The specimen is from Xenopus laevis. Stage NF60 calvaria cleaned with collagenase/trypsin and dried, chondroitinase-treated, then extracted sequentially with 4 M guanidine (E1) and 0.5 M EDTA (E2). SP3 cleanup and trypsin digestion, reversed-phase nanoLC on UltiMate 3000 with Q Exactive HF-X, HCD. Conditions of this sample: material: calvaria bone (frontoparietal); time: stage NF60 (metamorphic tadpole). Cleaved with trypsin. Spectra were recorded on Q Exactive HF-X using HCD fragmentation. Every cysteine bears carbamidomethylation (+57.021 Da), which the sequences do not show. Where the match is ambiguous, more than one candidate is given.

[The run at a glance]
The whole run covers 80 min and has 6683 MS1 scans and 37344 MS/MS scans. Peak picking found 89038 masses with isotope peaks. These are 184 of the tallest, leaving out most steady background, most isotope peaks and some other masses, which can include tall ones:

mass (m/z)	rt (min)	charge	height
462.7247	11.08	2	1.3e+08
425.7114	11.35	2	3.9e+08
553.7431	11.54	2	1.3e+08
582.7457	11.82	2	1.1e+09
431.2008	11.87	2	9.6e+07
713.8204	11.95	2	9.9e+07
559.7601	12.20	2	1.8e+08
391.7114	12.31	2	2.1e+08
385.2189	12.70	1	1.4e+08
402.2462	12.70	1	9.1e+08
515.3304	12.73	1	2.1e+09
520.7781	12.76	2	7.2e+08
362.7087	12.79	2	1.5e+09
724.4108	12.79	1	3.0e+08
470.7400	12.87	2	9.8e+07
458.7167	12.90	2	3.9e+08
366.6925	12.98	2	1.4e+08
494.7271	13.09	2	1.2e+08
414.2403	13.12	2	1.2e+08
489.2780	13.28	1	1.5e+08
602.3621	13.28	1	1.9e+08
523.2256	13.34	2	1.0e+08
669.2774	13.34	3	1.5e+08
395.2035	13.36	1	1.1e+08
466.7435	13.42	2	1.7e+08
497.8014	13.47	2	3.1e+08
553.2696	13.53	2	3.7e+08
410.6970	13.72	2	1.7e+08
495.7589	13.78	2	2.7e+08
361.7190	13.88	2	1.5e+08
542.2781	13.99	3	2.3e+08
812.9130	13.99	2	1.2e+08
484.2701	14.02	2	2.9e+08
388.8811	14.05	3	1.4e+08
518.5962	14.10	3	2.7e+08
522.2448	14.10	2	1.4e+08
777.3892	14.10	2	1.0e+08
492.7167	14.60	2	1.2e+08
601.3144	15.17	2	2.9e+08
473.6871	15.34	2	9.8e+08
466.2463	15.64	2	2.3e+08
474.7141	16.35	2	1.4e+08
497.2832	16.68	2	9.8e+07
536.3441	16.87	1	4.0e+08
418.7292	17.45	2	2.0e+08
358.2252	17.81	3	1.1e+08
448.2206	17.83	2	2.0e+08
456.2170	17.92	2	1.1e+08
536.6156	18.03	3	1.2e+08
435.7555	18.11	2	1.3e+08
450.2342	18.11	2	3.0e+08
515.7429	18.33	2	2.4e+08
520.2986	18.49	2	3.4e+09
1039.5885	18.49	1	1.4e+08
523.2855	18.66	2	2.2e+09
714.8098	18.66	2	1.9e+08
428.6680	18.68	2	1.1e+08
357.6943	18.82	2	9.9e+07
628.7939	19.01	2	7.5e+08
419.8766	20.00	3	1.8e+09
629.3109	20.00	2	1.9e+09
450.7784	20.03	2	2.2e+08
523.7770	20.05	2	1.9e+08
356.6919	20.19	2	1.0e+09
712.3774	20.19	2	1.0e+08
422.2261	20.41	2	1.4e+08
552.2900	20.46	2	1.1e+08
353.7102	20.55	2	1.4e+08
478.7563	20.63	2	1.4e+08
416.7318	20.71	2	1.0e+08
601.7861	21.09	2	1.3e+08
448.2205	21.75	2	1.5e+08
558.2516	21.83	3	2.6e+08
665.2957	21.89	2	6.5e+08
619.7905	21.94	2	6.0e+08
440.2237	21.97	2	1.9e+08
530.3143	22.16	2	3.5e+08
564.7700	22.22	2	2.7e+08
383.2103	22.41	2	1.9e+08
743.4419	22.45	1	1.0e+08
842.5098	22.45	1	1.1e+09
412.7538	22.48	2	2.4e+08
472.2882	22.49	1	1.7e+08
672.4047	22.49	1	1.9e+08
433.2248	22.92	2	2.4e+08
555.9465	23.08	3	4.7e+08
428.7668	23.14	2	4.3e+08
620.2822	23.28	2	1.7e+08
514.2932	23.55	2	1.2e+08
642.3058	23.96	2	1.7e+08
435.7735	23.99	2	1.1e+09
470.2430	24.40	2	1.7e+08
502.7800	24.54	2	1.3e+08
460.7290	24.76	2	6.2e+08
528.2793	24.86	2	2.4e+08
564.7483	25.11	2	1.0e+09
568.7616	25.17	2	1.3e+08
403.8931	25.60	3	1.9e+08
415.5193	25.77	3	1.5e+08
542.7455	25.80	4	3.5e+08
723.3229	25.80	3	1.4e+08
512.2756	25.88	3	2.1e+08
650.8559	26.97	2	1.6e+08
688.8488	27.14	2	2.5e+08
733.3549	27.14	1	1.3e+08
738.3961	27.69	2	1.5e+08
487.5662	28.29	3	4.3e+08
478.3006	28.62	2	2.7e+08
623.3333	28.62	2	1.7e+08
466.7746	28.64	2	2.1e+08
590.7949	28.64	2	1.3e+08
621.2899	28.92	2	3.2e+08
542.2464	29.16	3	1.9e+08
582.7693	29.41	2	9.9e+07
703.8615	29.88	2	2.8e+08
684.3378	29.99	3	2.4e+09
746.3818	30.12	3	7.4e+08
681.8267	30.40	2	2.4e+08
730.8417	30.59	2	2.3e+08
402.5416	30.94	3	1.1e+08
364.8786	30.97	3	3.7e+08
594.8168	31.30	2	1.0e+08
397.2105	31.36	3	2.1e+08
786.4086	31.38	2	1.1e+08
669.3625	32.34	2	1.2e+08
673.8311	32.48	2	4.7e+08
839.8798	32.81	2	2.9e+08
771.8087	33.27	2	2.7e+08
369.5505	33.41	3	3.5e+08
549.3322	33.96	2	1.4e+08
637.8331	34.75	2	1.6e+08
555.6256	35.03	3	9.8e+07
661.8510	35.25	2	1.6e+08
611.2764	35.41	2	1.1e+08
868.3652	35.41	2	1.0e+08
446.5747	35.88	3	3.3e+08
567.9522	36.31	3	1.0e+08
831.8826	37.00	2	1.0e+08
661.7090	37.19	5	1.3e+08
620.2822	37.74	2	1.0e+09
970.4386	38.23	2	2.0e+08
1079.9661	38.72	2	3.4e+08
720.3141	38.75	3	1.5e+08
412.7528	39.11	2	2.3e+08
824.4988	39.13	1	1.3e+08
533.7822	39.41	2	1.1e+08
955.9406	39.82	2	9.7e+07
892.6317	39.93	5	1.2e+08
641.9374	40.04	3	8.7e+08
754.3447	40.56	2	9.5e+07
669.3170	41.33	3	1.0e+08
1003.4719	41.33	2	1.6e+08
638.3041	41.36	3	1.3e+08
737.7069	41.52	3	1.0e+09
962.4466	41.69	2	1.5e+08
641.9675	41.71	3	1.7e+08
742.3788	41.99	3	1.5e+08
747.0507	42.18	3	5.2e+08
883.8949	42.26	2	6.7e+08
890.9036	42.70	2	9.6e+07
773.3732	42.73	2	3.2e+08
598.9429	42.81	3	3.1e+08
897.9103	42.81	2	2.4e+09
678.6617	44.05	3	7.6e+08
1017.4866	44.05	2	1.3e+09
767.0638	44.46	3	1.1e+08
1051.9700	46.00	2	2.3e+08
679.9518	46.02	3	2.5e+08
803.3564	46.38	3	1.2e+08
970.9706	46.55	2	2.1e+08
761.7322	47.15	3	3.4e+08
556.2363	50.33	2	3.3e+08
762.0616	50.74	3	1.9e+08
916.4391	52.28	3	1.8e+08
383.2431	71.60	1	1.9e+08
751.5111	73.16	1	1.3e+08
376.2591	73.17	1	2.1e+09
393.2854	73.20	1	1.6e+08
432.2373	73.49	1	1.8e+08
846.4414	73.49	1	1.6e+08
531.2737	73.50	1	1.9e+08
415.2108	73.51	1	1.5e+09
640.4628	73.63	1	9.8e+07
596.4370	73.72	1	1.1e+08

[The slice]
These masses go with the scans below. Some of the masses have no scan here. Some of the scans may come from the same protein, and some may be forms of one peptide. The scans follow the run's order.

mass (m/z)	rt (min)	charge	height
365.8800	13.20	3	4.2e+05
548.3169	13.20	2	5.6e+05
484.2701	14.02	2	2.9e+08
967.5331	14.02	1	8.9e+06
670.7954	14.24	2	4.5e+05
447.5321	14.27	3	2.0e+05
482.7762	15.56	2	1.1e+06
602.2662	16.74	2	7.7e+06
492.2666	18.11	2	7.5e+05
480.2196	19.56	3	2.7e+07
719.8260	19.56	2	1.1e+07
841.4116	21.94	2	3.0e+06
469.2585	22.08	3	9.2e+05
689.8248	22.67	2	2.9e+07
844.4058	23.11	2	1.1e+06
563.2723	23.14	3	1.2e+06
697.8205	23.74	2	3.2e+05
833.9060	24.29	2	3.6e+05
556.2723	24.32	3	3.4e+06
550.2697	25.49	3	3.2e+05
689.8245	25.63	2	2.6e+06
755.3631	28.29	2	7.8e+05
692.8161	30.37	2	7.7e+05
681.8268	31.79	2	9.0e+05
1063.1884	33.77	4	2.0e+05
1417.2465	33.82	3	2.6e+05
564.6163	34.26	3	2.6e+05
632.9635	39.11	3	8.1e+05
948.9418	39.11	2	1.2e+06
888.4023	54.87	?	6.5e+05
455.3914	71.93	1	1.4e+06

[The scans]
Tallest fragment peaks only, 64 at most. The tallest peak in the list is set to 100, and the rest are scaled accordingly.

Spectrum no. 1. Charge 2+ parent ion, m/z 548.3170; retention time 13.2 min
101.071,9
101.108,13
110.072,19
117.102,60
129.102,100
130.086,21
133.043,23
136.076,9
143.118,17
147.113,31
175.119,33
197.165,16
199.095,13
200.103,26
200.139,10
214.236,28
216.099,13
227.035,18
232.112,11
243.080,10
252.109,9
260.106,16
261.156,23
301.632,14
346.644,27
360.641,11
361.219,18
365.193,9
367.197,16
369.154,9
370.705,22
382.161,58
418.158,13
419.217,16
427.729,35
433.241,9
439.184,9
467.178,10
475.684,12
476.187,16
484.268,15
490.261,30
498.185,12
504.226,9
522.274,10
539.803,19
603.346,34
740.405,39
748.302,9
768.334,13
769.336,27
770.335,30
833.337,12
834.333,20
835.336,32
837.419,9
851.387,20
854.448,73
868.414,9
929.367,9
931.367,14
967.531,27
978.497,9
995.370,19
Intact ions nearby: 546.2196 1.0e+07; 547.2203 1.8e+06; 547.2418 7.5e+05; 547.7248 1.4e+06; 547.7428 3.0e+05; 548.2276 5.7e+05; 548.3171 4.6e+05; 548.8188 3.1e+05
Proposed peptide: KINHIESVR [99%]
Fragment assignments: y(7) = 854.448, y(6) = 740.405, y(7)(2+) = 427.729, y(5) = 603.346, y(1) = 175.119, y(4) = 490.261, y(8) = 967.531, y(6)(2+) = 370.705, p-17(2+) = 539.803, immonium H = 110.072, y(3) = 361.219, y(7)-17(2+) = 419.217, y(8)(2+) = 484.268, a(1) = 101.108, int. INH = 365.193, y(7)-17 = 837.419

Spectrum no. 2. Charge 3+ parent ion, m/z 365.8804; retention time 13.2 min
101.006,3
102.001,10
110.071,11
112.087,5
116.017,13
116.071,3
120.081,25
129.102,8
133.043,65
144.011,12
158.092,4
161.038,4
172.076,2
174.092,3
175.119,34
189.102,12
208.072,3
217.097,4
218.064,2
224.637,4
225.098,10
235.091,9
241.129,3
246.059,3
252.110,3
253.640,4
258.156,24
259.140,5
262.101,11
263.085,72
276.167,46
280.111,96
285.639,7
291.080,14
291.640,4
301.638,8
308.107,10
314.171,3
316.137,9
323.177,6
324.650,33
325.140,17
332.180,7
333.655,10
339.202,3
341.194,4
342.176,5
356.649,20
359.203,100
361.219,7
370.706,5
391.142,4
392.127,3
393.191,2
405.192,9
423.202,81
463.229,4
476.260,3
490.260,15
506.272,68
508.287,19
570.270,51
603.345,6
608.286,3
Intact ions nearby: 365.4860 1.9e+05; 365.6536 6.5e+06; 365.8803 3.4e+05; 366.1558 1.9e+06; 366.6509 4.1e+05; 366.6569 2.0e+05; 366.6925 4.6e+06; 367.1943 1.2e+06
The same neutral mass as scan 1, in a different charge state and at about the same time. The peaks in common include that scan's y(1), y(3), y(4), y(5) and y(6)(2+).
Proposed peptide: KINHIESVR [99%]
Fragment assignments: b(6)-18(2+) = 359.203, y(1) = 175.119, y(4) = 490.260, immonium H = 110.071, y(3) = 361.219, y(5) = 603.345, y(6)(2+) = 370.706, immonium R-17 = 112.087, y(1)-17 = 158.092, b(4)-17 = 476.260, b(3)-17 = 339.202

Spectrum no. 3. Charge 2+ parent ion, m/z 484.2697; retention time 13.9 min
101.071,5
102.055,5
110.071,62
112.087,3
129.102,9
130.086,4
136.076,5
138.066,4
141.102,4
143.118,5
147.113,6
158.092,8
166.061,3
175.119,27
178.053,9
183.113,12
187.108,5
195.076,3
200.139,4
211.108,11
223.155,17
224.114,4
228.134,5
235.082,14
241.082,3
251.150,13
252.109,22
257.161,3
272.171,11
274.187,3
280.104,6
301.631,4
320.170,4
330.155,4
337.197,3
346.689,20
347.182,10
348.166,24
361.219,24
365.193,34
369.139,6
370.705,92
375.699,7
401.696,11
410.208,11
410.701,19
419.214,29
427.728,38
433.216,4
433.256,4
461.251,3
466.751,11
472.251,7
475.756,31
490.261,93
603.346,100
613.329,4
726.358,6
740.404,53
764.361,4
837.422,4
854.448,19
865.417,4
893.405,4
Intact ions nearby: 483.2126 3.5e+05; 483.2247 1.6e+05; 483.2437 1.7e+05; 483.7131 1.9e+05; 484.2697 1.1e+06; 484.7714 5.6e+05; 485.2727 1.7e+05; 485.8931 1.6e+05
Against scan 2, the neutral mass is about 128.09 Da lighter. The peaks in common include that scan's y(1), y(3), y(4), y(5) and y(6)(2+).
Proposed peptide: INHIESVR [99%]
Fragment assignments: y(5) = 603.346, y(4) = 490.261, y(6)(2+) = 370.705, immonium H = 110.071, y(6) = 740.404, y(7)(2+) = 427.728, b(3) = 365.193, p-17(2+) = 475.756, y(7)-17(2+) = 419.214, y(1) = 175.119, y(3) = 361.219, b(3)-17 = 348.166, int. NH = 252.109, y(7) = 854.448, int. HI-28 = 223.155, int. HI = 251.150, b(2)-17 = 211.108, b(3)-18 = 347.182, y(1)-17 = 158.092, y(4)-18 = 472.251, immonium E = 102.055, int. SV = 187.108, b(2) = 228.134, int. NH-28 = 224.114, a(2) = 200.139, y(7)-17 = 837.422, y(2) = 274.187, b(4)-17 = 461.251, a(3) = 337.197, immonium R-17 = 112.087, y(2)-17 = 257.161

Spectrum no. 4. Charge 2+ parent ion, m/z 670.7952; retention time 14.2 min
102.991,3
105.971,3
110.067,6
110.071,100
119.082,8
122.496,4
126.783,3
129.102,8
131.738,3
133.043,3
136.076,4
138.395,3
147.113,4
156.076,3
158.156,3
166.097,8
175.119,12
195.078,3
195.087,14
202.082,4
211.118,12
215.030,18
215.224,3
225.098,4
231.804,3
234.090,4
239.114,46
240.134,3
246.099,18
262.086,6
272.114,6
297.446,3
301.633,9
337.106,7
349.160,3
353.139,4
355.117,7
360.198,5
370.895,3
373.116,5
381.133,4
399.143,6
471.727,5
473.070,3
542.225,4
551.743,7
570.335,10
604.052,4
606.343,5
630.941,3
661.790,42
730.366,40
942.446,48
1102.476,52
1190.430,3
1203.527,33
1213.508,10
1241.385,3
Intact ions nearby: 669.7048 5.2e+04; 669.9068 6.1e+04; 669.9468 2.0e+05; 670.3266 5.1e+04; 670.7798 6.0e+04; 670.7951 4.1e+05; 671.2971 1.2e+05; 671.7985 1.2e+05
Proposed peptide: HTCPDCPIANR [99%]
Fragment assignments: immonium H = 110.071, y(9) = 1102.476, y(8) = 942.446, b(2) = 239.114, p-18(2+) = 661.790, y(6) = 730.366, y(10) = 1203.527, y(1) = 175.119, a(2) = 211.118, y(5) = 570.335, y(9)(2+) = 551.743, b(3) = 399.143, int. TC = 262.086, y(3) = 360.198, int. CPD = 373.116, y(8)(2+) = 471.727, int. TC-28 = 234.090, b(3)-18 = 381.133, immonium C(cam) = 133.043

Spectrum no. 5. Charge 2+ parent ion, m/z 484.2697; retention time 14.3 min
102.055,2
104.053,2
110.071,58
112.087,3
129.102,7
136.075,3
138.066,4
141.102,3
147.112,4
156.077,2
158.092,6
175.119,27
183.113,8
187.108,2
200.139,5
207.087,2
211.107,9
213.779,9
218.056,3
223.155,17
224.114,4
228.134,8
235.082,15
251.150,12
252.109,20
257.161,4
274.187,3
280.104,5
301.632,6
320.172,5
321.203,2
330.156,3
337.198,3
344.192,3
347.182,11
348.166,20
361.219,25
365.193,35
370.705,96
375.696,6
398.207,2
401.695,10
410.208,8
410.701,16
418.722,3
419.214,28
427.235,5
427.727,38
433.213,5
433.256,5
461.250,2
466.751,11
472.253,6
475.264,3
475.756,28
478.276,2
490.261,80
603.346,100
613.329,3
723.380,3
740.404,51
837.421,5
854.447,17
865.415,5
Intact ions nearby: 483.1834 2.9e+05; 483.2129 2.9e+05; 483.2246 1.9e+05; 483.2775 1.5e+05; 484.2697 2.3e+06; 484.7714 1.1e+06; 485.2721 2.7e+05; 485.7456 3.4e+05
Same precursor as scan 3 and at about the same time. Shared peaks include that scan's y(2), y(3), y(4), y(5), y(6), y(6)(2+), y(7) and y(7)(2+).
Proposed peptide: INHIESVR [99%]
Fragment assignments: y(5) = 603.346, y(6)(2+) = 370.705, y(4) = 490.261, immonium H = 110.071, y(6) = 740.404, y(7)(2+) = 427.727, b(3) = 365.193, y(7)-17(2+) = 419.214, p-17(2+) = 475.756, y(1) = 175.119, y(3) = 361.219, int. NH = 252.109, b(3)-17 = 348.166, y(7) = 854.447, int. HI-28 = 223.155, int. HI = 251.150, b(3)-18 = 347.182, b(2)-17 = 211.107, b(2) = 228.134, y(1)-17 = 158.092, y(4)-18 = 472.253, a(2) = 200.139, y(7)-17 = 837.421, y(2)-17 = 257.161, int. NH-28 = 224.114, a(3) = 337.198, y(7)-18(2+) = 418.722, p-18(2+) = 475.264, y(3)-17 = 344.192, y(6)-17 = 723.380, immonium R-17 = 112.087, y(2) = 274.187, b(4)-17 = 461.250, int. SV = 187.108, b(4) = 478.276, immonium E = 102.055

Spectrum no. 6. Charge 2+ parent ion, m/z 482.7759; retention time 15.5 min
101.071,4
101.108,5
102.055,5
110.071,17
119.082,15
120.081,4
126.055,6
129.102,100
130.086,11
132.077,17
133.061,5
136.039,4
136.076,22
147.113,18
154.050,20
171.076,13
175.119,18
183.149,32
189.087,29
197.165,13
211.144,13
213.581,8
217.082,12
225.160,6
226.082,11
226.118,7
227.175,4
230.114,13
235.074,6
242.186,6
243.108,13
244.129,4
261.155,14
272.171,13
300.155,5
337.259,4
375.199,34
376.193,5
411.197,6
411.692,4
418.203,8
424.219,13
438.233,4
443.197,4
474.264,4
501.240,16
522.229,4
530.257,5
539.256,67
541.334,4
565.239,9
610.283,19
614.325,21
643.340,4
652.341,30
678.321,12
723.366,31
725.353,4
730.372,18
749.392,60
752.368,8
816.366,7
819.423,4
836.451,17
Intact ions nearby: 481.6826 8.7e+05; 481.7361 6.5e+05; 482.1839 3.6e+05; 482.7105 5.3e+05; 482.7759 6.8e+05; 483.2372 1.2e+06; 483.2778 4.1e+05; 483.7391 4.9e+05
Proposed peptide: KLIADYNK [99%]
Fragment assignments: y(1)-18 = 129.102, y(6) = 723.366, immonium Y = 136.076, y(5) = 610.283, y(1) = 147.113, y(7) = 836.451, y(2) = 261.155, y(3) = 424.219, y(1)-17 = 130.086, b(2)-17 = 225.160, b(2) = 242.186, a(1) = 101.108, int. IAD = 300.155, y(2)-17 = 244.129, b(5) = 541.334, p-17(2+) = 474.264, y(7)-17 = 819.423, b(3)-18 = 337.259

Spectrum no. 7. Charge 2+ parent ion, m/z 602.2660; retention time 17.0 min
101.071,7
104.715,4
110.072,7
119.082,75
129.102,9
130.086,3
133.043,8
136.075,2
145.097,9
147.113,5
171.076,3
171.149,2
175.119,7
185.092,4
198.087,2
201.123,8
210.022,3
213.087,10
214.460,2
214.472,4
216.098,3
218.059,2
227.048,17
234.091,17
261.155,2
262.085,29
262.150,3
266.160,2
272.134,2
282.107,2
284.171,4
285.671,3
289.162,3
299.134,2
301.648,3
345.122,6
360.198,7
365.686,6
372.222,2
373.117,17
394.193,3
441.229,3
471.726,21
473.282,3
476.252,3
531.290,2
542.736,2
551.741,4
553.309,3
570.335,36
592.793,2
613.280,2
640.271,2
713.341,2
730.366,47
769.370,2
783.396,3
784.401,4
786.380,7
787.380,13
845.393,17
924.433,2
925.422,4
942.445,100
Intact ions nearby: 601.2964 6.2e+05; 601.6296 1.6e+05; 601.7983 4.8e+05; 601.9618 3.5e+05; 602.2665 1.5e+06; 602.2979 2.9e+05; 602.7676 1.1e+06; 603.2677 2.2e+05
Relative to scan 4, the neutral mass is about 137.06 Da lighter. The peaks in common include that scan's y(1), y(3), y(5), y(6), y(8), y(8)(2+) and y(9)(2+). Shifted by that mass: scan 4's b(3) to 262.085 (b(2) here).
Proposed peptide: TCPDCPIANR [99%]
Fragment assignments: y(8) = 942.445, y(6) = 730.366, y(5) = 570.335, b(2) = 262.085, y(8)(2+) = 471.726, y(7) = 845.393, a(2) = 234.091, int. CPD = 373.117, int. PD = 213.087, immonium C(cam) = 133.043, y(3) = 360.198, y(1) = 175.119, y(6)(2+) = 365.686, y(9)(2+) = 551.741, int. PD-28 = 185.092, y(8)-17 = 925.422, y(4) = 473.282, y(5)-17 = 553.309, y(2) = 289.162, y(5)(2+) = 285.671, y(8)-18 = 924.433, y(9)-18(2+) = 542.736, y(6)-17 = 713.341, y(2)-17 = 272.134

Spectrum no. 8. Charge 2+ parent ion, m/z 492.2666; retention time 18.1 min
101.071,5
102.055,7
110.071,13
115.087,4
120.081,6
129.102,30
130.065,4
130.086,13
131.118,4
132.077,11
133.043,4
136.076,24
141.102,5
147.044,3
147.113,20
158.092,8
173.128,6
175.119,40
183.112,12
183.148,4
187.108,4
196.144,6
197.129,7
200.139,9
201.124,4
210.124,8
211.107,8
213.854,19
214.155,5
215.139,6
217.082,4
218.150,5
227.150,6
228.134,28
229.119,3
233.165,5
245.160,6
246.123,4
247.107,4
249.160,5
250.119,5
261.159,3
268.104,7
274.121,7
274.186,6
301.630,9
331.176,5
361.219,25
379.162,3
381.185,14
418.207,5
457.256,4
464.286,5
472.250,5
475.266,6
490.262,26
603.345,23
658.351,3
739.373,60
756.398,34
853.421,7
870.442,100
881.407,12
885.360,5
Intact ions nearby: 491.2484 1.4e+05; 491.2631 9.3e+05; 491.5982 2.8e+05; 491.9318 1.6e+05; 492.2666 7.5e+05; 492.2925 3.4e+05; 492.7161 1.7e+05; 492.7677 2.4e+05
Against scan 3, this peptide measures about 15.99 Da heavier. Recurring here: scan 3's b(2), y(1), y(2), y(3), y(4) and y(5). Moved by the same mass: scan 3's b(3) to 381.185, y(6) to 756.398, y(7) to 870.442.
Proposed peptide: INH(+15.99)IESVR [90%]
Fragment assignments: y(7) = 870.442, y(6)-17 = 739.373, y(1) = 175.119, y(6) = 756.398, b(2) = 228.134, y(4) = 490.262, y(3) = 361.219, y(5) = 603.345, b(3) = 381.185, immonium H = 110.071, a(2) = 200.139, y(1)-17 = 158.092, b(2)-18 = 210.124, b(2)-17 = 211.107, y(7)-17 = 853.421, immonium E = 102.055, int. NH(+15.99) = 268.104, y(2) = 274.186, y(4)-18 = 472.250, int. SV = 187.108, int. ES = 217.082

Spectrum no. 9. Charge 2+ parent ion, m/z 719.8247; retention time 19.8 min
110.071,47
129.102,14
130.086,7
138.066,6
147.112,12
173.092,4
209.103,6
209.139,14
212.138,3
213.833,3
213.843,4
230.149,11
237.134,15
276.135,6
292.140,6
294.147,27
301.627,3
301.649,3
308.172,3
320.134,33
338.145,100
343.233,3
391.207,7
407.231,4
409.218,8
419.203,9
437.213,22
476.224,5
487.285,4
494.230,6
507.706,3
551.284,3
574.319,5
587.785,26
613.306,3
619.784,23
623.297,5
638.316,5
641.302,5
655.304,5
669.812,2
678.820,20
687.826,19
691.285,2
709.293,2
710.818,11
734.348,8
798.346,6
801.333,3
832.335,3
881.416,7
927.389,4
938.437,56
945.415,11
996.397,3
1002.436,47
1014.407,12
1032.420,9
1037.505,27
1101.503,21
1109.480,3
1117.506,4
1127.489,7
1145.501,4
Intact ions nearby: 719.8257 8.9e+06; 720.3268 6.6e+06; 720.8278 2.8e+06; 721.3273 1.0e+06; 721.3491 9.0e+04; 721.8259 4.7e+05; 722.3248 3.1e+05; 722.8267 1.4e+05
Proposed peptide: EAHVGFCSGSIM(+15.99)K [99%]
Fragment assignments: b(3) = 338.145, y(9)-64 = 938.437, immonium H = 110.071, y(9) = 1002.436, b(3)-18 = 320.134, y(2) = 294.147, y(10)-64 = 1037.505, y(11)-64(2+) = 587.785, y(11)(2+) = 619.784, b(4) = 437.213, y(10) = 1101.503, p-64(2+) = 687.826, int. HV = 237.134, y(1)-18 = 129.102, int. HV-28 = 209.139, y(1) = 147.112, b(10)-18 = 1014.407, p-18(2+) = 710.818, y(2)-64 = 230.149, y(8) = 945.415, b(10) = 1032.420, b(4)-18 = 419.203, a(4) = 409.218, y(7)-64 = 734.348, b(11)-18 = 1127.489, y(1)-17 = 130.086, y(8)-64 = 881.416, int. AH = 209.103, b(5) = 494.230, y(7) = 798.346, y(2)-18 = 276.135, b(6)-18 = 623.297, y(6) = 638.316, b(6) = 641.302, b(5)-18 = 476.224, y(12)(2+) = 655.304, y(6)-64 = 574.319, b(11) = 1145.501, y(3) = 407.231, a(11) = 1117.506, a(2) = 173.092, y(5)-64 = 487.285, b(7) = 801.333, b(10)-18(2+) = 507.706, y(3)-64 = 343.233, y(5) = 551.284, a(6) = 613.306, int. AHV = 308.172

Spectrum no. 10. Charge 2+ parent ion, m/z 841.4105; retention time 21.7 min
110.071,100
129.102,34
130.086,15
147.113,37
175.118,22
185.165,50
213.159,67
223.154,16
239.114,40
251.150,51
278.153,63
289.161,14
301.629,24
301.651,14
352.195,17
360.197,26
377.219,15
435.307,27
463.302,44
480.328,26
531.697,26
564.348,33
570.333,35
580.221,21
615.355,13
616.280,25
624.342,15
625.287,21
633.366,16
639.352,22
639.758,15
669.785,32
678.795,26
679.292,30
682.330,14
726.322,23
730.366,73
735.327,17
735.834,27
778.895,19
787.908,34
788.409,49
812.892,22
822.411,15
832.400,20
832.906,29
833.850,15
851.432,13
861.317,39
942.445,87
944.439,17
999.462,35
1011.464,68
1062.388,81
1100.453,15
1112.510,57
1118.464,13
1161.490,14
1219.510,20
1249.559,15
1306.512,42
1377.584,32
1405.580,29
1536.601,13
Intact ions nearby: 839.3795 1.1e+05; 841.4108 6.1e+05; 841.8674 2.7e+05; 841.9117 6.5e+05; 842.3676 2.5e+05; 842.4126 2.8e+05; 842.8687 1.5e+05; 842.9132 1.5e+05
Against scan 4, this peptide measures about 341.23 Da heavier. Recurring here: that scan's y(1), y(3), y(5) and y(6).
Proposed peptide: VILHTCP(+15.99)DCPIANR [75%]
Fragment assignments: immonium H = 110.071, y(6) = 730.366, b(2) = 213.159, a(2) = 185.165, b(4) = 463.302, y(5) = 570.333, b(5) = 564.348, y(11)-18(2+) = 669.785, y(11)(2+) iso1 = 679.292, p-17(2+) = 832.906, a(4) = 435.307, y(12)(2+) iso1 = 735.834, y(11)(2+) = 678.795, y(3) = 360.197, y(12)-18(2+) = 726.322, y(1) = 175.118, y(10) = 1219.510, p-18(2+) = 832.400, int. LHT = 352.195, y(12)(2+) = 735.327, y(9)-18 = 1100.453, y(2) = 289.161, y(9) = 1118.464

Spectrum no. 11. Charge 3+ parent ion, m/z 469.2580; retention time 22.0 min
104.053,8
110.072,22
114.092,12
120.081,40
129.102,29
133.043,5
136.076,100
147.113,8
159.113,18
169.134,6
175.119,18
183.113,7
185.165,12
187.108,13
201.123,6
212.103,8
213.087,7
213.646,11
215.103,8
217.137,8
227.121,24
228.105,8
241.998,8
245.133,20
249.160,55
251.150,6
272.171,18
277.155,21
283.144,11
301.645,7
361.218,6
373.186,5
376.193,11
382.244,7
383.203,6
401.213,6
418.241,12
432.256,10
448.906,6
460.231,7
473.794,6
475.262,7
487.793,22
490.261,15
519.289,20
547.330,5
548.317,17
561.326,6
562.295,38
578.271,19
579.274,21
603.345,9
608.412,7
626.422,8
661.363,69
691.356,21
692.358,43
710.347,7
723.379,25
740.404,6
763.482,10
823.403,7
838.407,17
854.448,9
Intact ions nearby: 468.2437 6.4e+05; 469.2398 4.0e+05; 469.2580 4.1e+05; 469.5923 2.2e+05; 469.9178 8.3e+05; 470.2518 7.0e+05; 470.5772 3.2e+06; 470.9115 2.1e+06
Compared with scan 1, this peptide measures about 310.13 Da heavier. Shared peaks include scan 1's y(1), y(3), y(4), y(5), y(6) and y(7).
Proposed peptide: YFKINHIESVR [99%]
Fragment assignments: immonium Y = 136.076, immonium F = 120.081, y(6)-17 = 723.379, immonium H = 110.072, y(1) = 175.119, y(9)(2+) = 548.317, y(4) = 490.261, a(2) = 283.144, y(7) = 854.448, y(5) = 603.345, y(8)-18(2+) = 475.262, y(6) = 740.404, y(3) = 361.218

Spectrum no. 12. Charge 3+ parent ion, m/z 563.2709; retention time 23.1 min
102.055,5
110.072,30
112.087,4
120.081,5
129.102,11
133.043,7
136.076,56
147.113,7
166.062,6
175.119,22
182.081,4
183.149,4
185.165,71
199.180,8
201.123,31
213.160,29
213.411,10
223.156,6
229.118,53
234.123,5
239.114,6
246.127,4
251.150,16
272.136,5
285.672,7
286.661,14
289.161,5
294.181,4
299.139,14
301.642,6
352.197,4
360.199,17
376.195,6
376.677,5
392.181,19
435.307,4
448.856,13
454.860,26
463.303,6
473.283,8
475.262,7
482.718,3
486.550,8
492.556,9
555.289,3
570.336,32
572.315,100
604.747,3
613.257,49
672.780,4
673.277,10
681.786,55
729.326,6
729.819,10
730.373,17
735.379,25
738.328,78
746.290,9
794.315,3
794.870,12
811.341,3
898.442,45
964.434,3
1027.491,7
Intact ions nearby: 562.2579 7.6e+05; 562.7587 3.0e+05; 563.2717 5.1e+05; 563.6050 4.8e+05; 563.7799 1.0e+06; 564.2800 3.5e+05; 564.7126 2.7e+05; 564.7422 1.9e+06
Relative to scan 4, this peptide measures about 347.22 Da heavier. Shared peaks include that scan's y(1), y(3), y(5) and y(6).
Proposed peptide: VILHTCPDCPIANR + a sodium ion in place of a proton (+21.982 Da) (site open) [90%]
Fragment assignments: y(12)(2+) = 738.328, a(2) = 185.165, y(11)(2+) = 681.786, y(10)(2+) = 613.257, y(5) = 570.336, immonium H = 110.072, b(2) = 213.160, y(11)(3+) = 454.860, y(1) = 175.119, y(6) = 730.373, y(3) = 360.199, int. LH = 251.150, y(13)(2+) = 794.870, y(12)-17(2+) = 729.819, y(11)-17(2+) = 673.277, y(12)(3+) = 492.556, y(4) = 473.283, y(5)(2+) = 285.672, immonium C(cam) = 133.043, b(4) = 463.303, y(12)-18(2+) = 729.326, int. LH-28 = 223.156, int. HT = 239.114, y(2) = 289.161, y(2)-17 = 272.136, int. LHT = 352.197, immonium R-17 = 112.087, y(11)-18(2+) = 672.780, a(4) = 435.307, y(8) = 964.434, y(10)-17(2+) = 604.747, y(8)(2+) = 482.718

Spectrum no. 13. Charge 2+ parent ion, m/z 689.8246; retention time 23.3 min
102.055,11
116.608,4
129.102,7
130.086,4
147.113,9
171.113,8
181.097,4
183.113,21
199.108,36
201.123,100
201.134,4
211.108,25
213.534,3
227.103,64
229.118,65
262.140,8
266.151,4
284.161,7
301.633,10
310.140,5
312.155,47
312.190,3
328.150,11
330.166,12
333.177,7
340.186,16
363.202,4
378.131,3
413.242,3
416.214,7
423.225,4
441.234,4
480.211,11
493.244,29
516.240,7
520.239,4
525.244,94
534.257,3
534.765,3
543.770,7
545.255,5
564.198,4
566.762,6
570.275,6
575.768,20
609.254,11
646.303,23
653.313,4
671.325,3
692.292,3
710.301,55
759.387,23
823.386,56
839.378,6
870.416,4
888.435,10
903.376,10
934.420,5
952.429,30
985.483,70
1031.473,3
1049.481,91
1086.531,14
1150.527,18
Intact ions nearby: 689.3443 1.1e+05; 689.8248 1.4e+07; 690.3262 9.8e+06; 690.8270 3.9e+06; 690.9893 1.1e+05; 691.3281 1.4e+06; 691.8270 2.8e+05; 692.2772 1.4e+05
Proposed peptide: EVTPEITEM(+15.99)ADK [99%]
Fragment assignments: a(2) = 201.123, y(9)(2+) = 525.244, y(9) = 1049.481, y(9)-64 = 985.483, b(2) = 229.118, int. PE = 227.103, y(7) = 823.386, y(6) = 710.301, b(3)-18 = 312.155, int. TP = 199.108, y(8) = 952.429, y(9)-64(2+) = 493.244, b(2)-18 = 211.108, y(7)-64 = 759.387, y(6)-64 = 646.303, y(10)(2+) = 575.768, y(10) = 1150.527, int. PEI = 340.186, y(10)-64 = 1086.531, b(3) = 330.166, y(4) = 480.211, a(1) = 102.055, y(5) = 609.254, int. TPE = 328.150, y(8)-64 = 888.435, y(1) = 147.113, int. TP-28 = 171.113, y(2) = 262.140, y(3) = 333.177, y(4)-64 = 416.214, y(10)-64(2+) = 543.770, y(1)-18 = 129.102, y(9)-18(2+) = 516.240, int. PEITE = 570.275, y(10)-18(2+) = 566.762, y(8)-18 = 934.420, int. TPE-18 = 310.140, y(5)-64 = 545.255, int. TPEI = 441.234, int. TP-18 = 181.097, y(1)-17 = 130.086, y(9)-18 = 1031.473, int. TEM(+15.99) = 378.131, y(6)-18 = 692.292

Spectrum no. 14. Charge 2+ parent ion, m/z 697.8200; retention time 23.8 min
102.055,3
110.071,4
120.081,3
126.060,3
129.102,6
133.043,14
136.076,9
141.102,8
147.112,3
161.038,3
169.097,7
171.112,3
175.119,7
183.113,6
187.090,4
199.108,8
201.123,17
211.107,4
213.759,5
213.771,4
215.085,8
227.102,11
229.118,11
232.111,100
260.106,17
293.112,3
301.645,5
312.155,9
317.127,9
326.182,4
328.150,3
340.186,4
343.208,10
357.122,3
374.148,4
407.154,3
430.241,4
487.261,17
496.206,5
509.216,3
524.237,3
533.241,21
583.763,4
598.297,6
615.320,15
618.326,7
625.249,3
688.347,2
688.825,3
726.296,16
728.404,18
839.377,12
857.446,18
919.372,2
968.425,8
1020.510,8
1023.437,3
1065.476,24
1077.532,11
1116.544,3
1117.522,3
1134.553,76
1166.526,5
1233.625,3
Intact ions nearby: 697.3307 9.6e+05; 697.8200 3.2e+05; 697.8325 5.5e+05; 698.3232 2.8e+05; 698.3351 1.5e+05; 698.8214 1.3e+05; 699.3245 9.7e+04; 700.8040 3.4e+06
Relative to scan 13, the neutral mass is about 15.99 Da heavier. Recurring here: that scan's b(2) and y(1). Moved by the same mass: scan 13's y(4) to 496.206, y(5) to 625.249, y(6) to 726.296, y(7) to 839.377, y(8) to 968.425.
Proposed peptide: EVTPEITEM(+31.99)ADK [85%]
Fragment assignments: y(9) = 1065.476, y(9)(2+) = 533.241, a(2) = 201.123, y(6) = 726.296, y(7) = 839.377, b(2) = 229.118, b(3)-18 = 312.155, y(8) = 968.425, y(1)-18 = 129.102, y(10) = 1166.526, y(4) = 496.206, y(10)(2+) = 583.763, b(2)-18 = 211.107, int. PEI = 340.186, y(5) = 625.249, y(1) = 147.112, int. TPE = 328.150, y(9)-18(2+) = 524.237, a(1) = 102.055

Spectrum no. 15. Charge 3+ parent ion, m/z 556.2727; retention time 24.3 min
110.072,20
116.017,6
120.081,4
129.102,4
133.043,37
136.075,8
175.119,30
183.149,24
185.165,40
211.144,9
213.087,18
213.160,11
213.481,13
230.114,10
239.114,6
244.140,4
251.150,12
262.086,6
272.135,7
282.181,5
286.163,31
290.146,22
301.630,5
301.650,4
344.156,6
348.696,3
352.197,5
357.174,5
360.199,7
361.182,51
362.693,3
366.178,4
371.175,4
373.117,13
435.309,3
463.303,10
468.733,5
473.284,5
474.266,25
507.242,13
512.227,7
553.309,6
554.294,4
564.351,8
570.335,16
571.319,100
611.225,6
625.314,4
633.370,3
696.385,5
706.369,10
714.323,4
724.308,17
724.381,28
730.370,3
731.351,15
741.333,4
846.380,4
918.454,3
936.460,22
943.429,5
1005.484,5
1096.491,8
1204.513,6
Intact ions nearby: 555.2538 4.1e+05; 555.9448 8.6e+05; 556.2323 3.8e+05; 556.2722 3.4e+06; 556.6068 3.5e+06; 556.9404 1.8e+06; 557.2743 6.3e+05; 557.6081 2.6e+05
Against scan 12, this peptide measures about 20.99 Da lighter. Shared peaks include scan 12's b(2), b(4) and y(1). Shifted by that mass: scan 12's y(8) to 943.429.
Proposed peptide: VILHTCPDCPIAN(+0.98)R [98%]
Fragment assignments: y(5) = 571.319, y(3) = 361.182, a(2) = 185.165, immonium C(cam) = 133.043, y(5)(2+) = 286.163, y(1) = 175.119, b(6) = 724.381, y(4) = 474.266, int. PI-28 = 183.149, b(8) = 936.460, y(2) = 290.146, immonium H = 110.072, int. PD = 213.087, y(6) = 731.351, int. CPD = 373.117, int. LH = 251.150, b(2) = 213.160, b(6)-18 = 706.369, b(4) = 463.303, int. PI = 211.144, b(5) = 564.351, b(9) = 1096.491, y(2)-18 = 272.135, int. LHTC = 512.227, int. HT = 239.114, y(3)-17 = 344.156, int. TC = 262.086, y(10) = 1204.513, y(8) = 943.429, int. LHT = 352.197, b(8)(2+) = 468.733, a(6) = 696.385, int. PIA = 282.181, y(7) = 846.380, y(5)-17 = 554.294, y(6)(2+) = 366.178, y(6)-17 = 714.323, int. CPI = 371.175, b(6)(2+) = 362.693, b(8)-18 = 918.454, a(4) = 435.309

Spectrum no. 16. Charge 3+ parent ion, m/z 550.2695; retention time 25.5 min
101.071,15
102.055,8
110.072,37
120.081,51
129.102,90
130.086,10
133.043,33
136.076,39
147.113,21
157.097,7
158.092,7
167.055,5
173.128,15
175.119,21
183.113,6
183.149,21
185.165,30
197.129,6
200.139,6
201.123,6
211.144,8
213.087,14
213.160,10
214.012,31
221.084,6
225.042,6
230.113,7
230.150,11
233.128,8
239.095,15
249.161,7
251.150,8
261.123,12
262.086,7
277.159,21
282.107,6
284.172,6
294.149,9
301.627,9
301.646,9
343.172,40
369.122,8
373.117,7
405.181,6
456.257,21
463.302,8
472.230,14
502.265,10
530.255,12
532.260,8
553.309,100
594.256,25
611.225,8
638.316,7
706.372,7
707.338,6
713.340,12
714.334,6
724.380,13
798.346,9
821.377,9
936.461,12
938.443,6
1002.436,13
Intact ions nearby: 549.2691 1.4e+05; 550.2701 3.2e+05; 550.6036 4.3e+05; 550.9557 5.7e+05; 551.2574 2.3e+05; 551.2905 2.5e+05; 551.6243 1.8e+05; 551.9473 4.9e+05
Relative to scan 15, the neutral mass is about 18.01 Da lighter. The peaks in common include scan 15's b(2), b(4), b(6), b(8) and y(1). Shifted by that mass, divided by the ion's charge: that scan's y(3) to 343.172, y(4) to 456.257, y(5) to 553.309, y(5)(2+) to 277.159, y(6) to 713.340.
Proposed peptide: VILHTCPDCPIAN(-17.03)R [75%]
Fragment assignments: y(5) = 553.309, y(3) = 343.172, immonium H = 110.072, immonium C(cam) = 133.043, a(2) = 185.165, y(5)(2+) = 277.159, y(4) = 456.257, y(1) = 175.119, b(6) = 724.380, y(6) = 713.340, b(8) = 936.461, b(2) = 213.160, b(4) = 463.302, int. CPD = 373.117, y(1)-17 = 158.092, b(6)-18 = 706.372

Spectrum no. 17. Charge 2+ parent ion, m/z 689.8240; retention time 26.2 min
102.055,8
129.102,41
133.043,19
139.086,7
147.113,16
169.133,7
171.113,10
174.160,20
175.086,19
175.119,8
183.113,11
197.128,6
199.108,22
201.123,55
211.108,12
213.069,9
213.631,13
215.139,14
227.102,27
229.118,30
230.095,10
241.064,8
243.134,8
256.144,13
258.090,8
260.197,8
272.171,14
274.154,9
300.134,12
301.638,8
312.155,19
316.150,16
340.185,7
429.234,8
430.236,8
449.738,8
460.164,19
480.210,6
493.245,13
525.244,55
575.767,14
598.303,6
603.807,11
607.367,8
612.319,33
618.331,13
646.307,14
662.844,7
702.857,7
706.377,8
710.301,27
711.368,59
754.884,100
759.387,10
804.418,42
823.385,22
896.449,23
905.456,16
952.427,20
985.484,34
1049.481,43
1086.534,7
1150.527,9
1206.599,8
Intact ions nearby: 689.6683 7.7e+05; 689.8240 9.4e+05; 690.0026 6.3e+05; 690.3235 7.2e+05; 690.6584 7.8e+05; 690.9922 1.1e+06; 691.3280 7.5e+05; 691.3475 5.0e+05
Same precursor as scan 13, but 3 min later. Recurring here: that scan's y(4), y(6), y(7), y(8), y(9), y(9)(2+), y(10) and y(10)(2+).
Proposed peptide: EVTPEITEM(+15.99)ADK [99%]
Fragment assignments: a(2) = 201.123, y(9)(2+) = 525.244, y(9) = 1049.481, y(1)-18 = 129.102, y(9)-64 = 985.484, b(2) = 229.118, y(6) = 710.301, y(7) = 823.385, y(8) = 952.427, b(3)-18 = 312.155, y(3)-17 = 316.150, y(1) = 147.113, y(10)(2+) = 575.767, y(6)-64 = 646.307, y(9)-64(2+) = 493.245, b(2)-18 = 211.108, y(7)-64 = 759.387, y(10) = 1150.527, a(1) = 102.055, int. PEI = 340.185, y(10)-64 = 1086.534, y(4) = 480.210

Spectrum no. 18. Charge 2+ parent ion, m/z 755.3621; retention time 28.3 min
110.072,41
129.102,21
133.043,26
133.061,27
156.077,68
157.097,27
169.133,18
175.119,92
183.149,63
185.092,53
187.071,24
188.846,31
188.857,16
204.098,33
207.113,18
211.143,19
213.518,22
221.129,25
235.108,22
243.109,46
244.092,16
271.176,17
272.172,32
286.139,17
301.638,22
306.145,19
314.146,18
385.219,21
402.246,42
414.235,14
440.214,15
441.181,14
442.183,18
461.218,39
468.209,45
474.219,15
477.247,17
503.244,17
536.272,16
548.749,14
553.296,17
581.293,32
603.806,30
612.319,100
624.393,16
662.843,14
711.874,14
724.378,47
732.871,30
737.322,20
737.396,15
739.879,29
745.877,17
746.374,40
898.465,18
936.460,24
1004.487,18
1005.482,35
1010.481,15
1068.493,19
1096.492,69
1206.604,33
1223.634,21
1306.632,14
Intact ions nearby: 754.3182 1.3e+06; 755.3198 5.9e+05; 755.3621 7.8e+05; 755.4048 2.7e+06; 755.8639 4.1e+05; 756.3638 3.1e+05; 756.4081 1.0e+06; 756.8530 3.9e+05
Relative to scan 15, this peptide measures about 157.09 Da lighter. Recurring here: scan 15's b(6), b(8) and b(9). Moved by the same mass: that scan's y(2) to 133.061 (y(1) here), y(3) to 204.098 (y(2) here), y(5) to 414.235 (y(4) here).
Proposed peptide: VILHTCPDCPIAN [75%]
Fragment assignments: b(9) = 1096.492, b(6) = 724.378, immonium H = 110.072, y(2) = 204.098, y(1) = 133.061, immonium C(cam) = 133.043, b(8) = 936.460, y(2)-17 = 187.071, a(9) = 1068.493, b(9)(2+) = 548.749, b(11) = 1306.632, y(4) = 414.235

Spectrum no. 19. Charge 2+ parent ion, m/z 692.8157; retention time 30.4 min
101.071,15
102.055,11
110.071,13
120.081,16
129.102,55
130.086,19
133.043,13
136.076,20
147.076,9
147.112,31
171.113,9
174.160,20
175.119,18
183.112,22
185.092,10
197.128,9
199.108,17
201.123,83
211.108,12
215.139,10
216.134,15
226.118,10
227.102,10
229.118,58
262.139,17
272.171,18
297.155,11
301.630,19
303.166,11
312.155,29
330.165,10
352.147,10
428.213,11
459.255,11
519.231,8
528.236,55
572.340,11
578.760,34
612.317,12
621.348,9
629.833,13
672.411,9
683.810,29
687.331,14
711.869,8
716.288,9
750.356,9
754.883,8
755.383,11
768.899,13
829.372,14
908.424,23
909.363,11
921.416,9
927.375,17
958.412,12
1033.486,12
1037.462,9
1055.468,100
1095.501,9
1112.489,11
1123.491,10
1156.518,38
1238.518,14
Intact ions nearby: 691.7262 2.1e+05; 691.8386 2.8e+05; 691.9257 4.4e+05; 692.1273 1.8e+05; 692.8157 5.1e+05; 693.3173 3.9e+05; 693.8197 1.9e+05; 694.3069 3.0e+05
Relative to scan 13, this peptide measures about 5.98 Da heavier. Shared peaks include that scan's b(2), b(3), y(1) and y(2). Shifted by that mass, divided by the ion's charge: scan 13's y(6) to 716.288, y(7) to 829.372, y(8) to 958.412, y(9) to 1055.468, y(9)(2+) to 528.236.
Proposed peptide: EVTPEITEMADK with a sodium ion in place of a proton (+21.982 Da); the site is not settled [90%]
Fragment assignments: y(9) = 1055.468, a(2) = 201.123, b(2) = 229.118, y(1)-18 = 129.102, y(9)(2+) = 528.236, y(10) = 1156.518, y(10)(2+) = 578.760, y(1) = 147.112, p-18(2+) = 683.810, b(3)-18 = 312.155, y(1)-17 = 130.086, int. TP = 199.108, y(2) = 262.139, y(7) = 829.372, b(11) = 1238.518, b(2)-18 = 211.108, y(8) = 958.412, a(1) = 102.055, b(10) = 1123.491, int. PE = 227.102, b(3) = 330.165, int. IT = 215.139, y(6) = 716.288, b(8) = 921.416, y(9)-18 = 1037.462, a(10) = 1095.501, int. IT-18 = 197.128, int. TP-28 = 171.113, y(9)-18(2+) = 519.231

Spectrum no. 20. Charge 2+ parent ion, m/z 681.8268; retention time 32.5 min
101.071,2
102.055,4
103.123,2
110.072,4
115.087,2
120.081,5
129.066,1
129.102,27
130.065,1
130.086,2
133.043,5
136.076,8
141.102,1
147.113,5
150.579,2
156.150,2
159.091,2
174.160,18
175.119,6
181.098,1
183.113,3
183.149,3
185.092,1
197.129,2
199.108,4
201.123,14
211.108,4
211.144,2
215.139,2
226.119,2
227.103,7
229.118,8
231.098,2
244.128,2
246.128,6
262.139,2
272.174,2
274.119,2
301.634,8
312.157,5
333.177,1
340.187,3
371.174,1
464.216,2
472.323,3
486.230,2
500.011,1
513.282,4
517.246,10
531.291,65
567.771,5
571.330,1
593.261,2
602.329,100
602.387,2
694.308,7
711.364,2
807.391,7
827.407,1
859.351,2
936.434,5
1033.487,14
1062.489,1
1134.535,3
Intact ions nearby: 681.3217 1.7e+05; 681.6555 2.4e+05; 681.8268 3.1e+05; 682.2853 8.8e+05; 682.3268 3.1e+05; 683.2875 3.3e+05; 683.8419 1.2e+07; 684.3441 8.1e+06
Compared with scan 17, the neutral mass is about 15.99 Da lighter. Recurring here: scan 17's b(2) and y(1). Shifted by that mass: that scan's y(4) to 464.216, y(6) to 694.308, y(7) to 807.391, y(8) to 936.434, y(9) to 1033.487.
Proposed peptide: EVTPEITEMADK [99%]
Fragment assignments: y(1)-18 = 129.102, a(2) = 201.123, y(9) = 1033.487, y(9)(2+) = 517.246, b(2) = 229.118, y(7) = 807.391, y(6) = 694.308, b(3)-18 = 312.157, y(1) = 147.113, y(8) = 936.434, y(10)(2+) = 567.771, b(2)-18 = 211.108, a(1) = 102.055, int. PEI = 340.187, y(10) = 1134.535, y(1)-17 = 130.086, y(5) = 593.261, y(2) = 262.139, y(2)-18 = 244.128, y(4) = 464.216, y(3) = 333.177

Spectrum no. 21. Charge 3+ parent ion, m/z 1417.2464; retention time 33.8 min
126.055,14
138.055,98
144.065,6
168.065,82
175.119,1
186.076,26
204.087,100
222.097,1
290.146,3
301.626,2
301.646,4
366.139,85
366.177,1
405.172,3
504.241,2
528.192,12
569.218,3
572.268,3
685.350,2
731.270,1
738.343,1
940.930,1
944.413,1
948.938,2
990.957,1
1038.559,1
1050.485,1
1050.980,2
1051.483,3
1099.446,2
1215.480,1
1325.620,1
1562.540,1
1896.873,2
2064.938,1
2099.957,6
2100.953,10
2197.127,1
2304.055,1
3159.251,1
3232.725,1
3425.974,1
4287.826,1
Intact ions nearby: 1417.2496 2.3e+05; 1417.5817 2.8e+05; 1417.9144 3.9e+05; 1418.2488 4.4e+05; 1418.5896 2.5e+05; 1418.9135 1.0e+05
Proposed peptide: TQENVILSN(+2352.85)CSFVDDR [90%]
Fragment assignments: ox HexNAc = 204.087, ox HexNAc fragment = 138.055, ox HexHexNAc = 366.139, ox HexNAc-2H2O = 168.065, ox HexNAc-H2O = 186.076, ox Hex2HexNAc = 528.192, Y1 iso1 = 2100.953, Y1 = 2099.957, ox HexNAc fragment = 144.065, Y1(2+) iso2 = 1051.483, y(2) = 290.146, b(5) = 572.268, y(3) = 405.172, y(4) = 504.241, Y1(2+) iso1 = 1050.980, Y0 = 1896.873, Y0(2+) = 948.938, b(6) = 685.350, y(9) = 1099.446, Y1(2+) = 1050.485, y(11) = 1325.620, y(6) = 738.343, y(1) = 175.119

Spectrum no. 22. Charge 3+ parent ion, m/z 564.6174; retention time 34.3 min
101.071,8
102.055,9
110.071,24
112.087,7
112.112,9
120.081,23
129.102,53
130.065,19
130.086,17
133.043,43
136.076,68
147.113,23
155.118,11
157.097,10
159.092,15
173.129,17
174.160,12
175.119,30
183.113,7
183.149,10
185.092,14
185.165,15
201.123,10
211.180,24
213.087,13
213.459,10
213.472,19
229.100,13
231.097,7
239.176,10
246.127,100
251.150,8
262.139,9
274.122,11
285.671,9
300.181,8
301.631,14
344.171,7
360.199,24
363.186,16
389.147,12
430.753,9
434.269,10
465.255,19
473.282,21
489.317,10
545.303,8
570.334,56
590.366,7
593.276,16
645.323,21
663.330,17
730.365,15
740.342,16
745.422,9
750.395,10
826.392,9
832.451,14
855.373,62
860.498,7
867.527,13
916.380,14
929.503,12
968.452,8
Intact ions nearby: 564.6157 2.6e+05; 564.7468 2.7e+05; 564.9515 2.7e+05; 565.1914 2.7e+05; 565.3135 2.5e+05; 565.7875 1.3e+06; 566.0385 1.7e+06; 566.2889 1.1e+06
Compared with scan 12, this peptide measures about 4.04 Da heavier. Shared peaks include that scan's y(1), y(3), y(4), y(5), y(5)(2+) and y(6).
Proposed peptide: (+26.02)-VILHTCPDCPIANR [85%]
Fragment assignments: y(5) = 570.334, immonium C(cam) = 133.043, y(1) = 175.119, a(2) = 211.180, y(3) = 360.199, immonium H = 110.071, y(4) = 473.282, y(6) = 730.365, b(4) = 489.317, b(6) = 750.395, b(2) = 239.176, y(5)(2+) = 285.671, b(5) = 590.366, immonium R-17 = 112.087

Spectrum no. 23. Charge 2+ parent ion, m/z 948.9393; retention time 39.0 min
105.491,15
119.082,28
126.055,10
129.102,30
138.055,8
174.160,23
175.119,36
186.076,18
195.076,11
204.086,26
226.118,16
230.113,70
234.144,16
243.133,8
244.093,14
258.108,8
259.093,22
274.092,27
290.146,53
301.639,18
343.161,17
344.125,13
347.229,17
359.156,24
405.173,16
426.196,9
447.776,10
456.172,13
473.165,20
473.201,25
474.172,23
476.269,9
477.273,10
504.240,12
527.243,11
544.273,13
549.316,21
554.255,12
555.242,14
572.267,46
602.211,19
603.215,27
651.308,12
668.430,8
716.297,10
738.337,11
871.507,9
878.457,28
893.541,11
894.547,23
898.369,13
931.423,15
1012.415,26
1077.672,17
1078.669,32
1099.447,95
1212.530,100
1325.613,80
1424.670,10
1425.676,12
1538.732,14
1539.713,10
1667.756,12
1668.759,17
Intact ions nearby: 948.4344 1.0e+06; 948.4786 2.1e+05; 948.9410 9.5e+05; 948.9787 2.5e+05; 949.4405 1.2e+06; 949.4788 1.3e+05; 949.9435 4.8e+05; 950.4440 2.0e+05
Proposed peptide: TQENVILSNCSFVDDR [99%]
Fragment assignments: y(10) = 1212.530, y(9) = 1099.447, y(11) = 1325.613, b(2) = 230.113, y(2) = 290.146, b(5) = 572.267, y(1) = 175.119, y(8) = 1012.415, b(4) = 473.201, b(3) = 359.156, int. ENV = 343.161, y(14) iso1 = 1668.759, y(3) = 405.173, int. EN = 244.093, y(13) = 1538.732, b(5)-17 = 555.242, a(5) = 544.273, y(7) = 898.369, b(4)-17 = 456.172, y(12) iso1 = 1425.676, y(4) = 504.240, y(5) = 651.308, b(5)-18 = 554.255, y(14) = 1667.756, y(6) = 738.337, y(12) = 1424.670, int. QE = 258.108

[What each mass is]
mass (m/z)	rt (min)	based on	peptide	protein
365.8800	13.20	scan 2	KINHIESVR	hrg.L
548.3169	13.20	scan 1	KINHIESVR	hrg.L
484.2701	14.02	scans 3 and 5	INHIESVR	hrg.L
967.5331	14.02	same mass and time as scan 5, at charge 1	INHIESVR	hrg.L
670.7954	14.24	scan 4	HTCPDCPIANR	hrg.L
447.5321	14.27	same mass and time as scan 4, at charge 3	HTCPDCPIANR	hrg.L
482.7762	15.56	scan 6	KLIADYNK	hrg.L
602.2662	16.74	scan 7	TCPDCPIANR	hrg.L
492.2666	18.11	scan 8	INH(+15.99)IESVR	hrg.L
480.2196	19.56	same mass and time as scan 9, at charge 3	EAHVGFCSGSIM(+15.99)K	hrg.L
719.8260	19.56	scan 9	EAHVGFCSGSIM(+15.99)K	hrg.L
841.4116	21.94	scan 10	VILHTCP(+15.99)DCPIANR (uncertain)	hrg.L, if the peptide is right
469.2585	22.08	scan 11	YFKINHIESVR	hrg.L
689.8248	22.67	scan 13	EVTPEITEM(+15.99)ADK	hrg.L
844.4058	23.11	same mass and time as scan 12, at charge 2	VILHTCPDCPIANR plus a sodium ion in place of a proton (+21.982 Da), site not determined	hrg.L
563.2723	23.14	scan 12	VILHTCPDCPIANR with a sodium ion in place of a proton (+21.982 Da); the site is not settled	hrg.L
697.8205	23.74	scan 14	EVTPEITEM(+31.99)ADK	hrg.L
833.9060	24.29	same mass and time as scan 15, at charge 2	VILHTCPDCPIAN(+0.98)R	hrg.L
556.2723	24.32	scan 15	VILHTCPDCPIAN(+0.98)R	hrg.L
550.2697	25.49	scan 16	VILHTCPDCPIAN(-17.03)R (uncertain)	hrg.L, if the peptide is right
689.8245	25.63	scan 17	EVTPEITEM(+15.99)ADK	hrg.L
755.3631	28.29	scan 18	VILHTCPDCPIAN (uncertain)	hrg.L, if the peptide is right
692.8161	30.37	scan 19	EVTPEITEMADK and a sodium ion in place of a proton (+21.982 Da), position not fixed by the fragments	hrg.L
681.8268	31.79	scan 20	EVTPEITEMADK	hrg.L
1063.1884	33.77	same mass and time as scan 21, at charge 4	TQENVILSN(+2352.85)CSFVDDR	hrg.L
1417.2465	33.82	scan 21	TQENVILSN(+2352.85)CSFVDDR	hrg.L
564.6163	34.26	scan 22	(+26.02)-VILHTCPDCPIANR	hrg.L
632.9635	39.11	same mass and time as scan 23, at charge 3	TQENVILSNCSFVDDR	hrg.L
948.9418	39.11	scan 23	TQENVILSNCSFVDDR	hrg.L
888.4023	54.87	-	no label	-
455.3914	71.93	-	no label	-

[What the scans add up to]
- Scans 1, 2, 3, 4, 5, 6, 7, 8, 9, 11, 12, 13, 14, 15, 17, 19, 20, 21, 22 and 23: 10 peptides of Fetuin-B (hrg.L, A0A1L8G9Z5). These scans cover residues 144-176, 183-193 and 216-244 of its 454 residues. Scans 10, 16 and 18 may belong here too.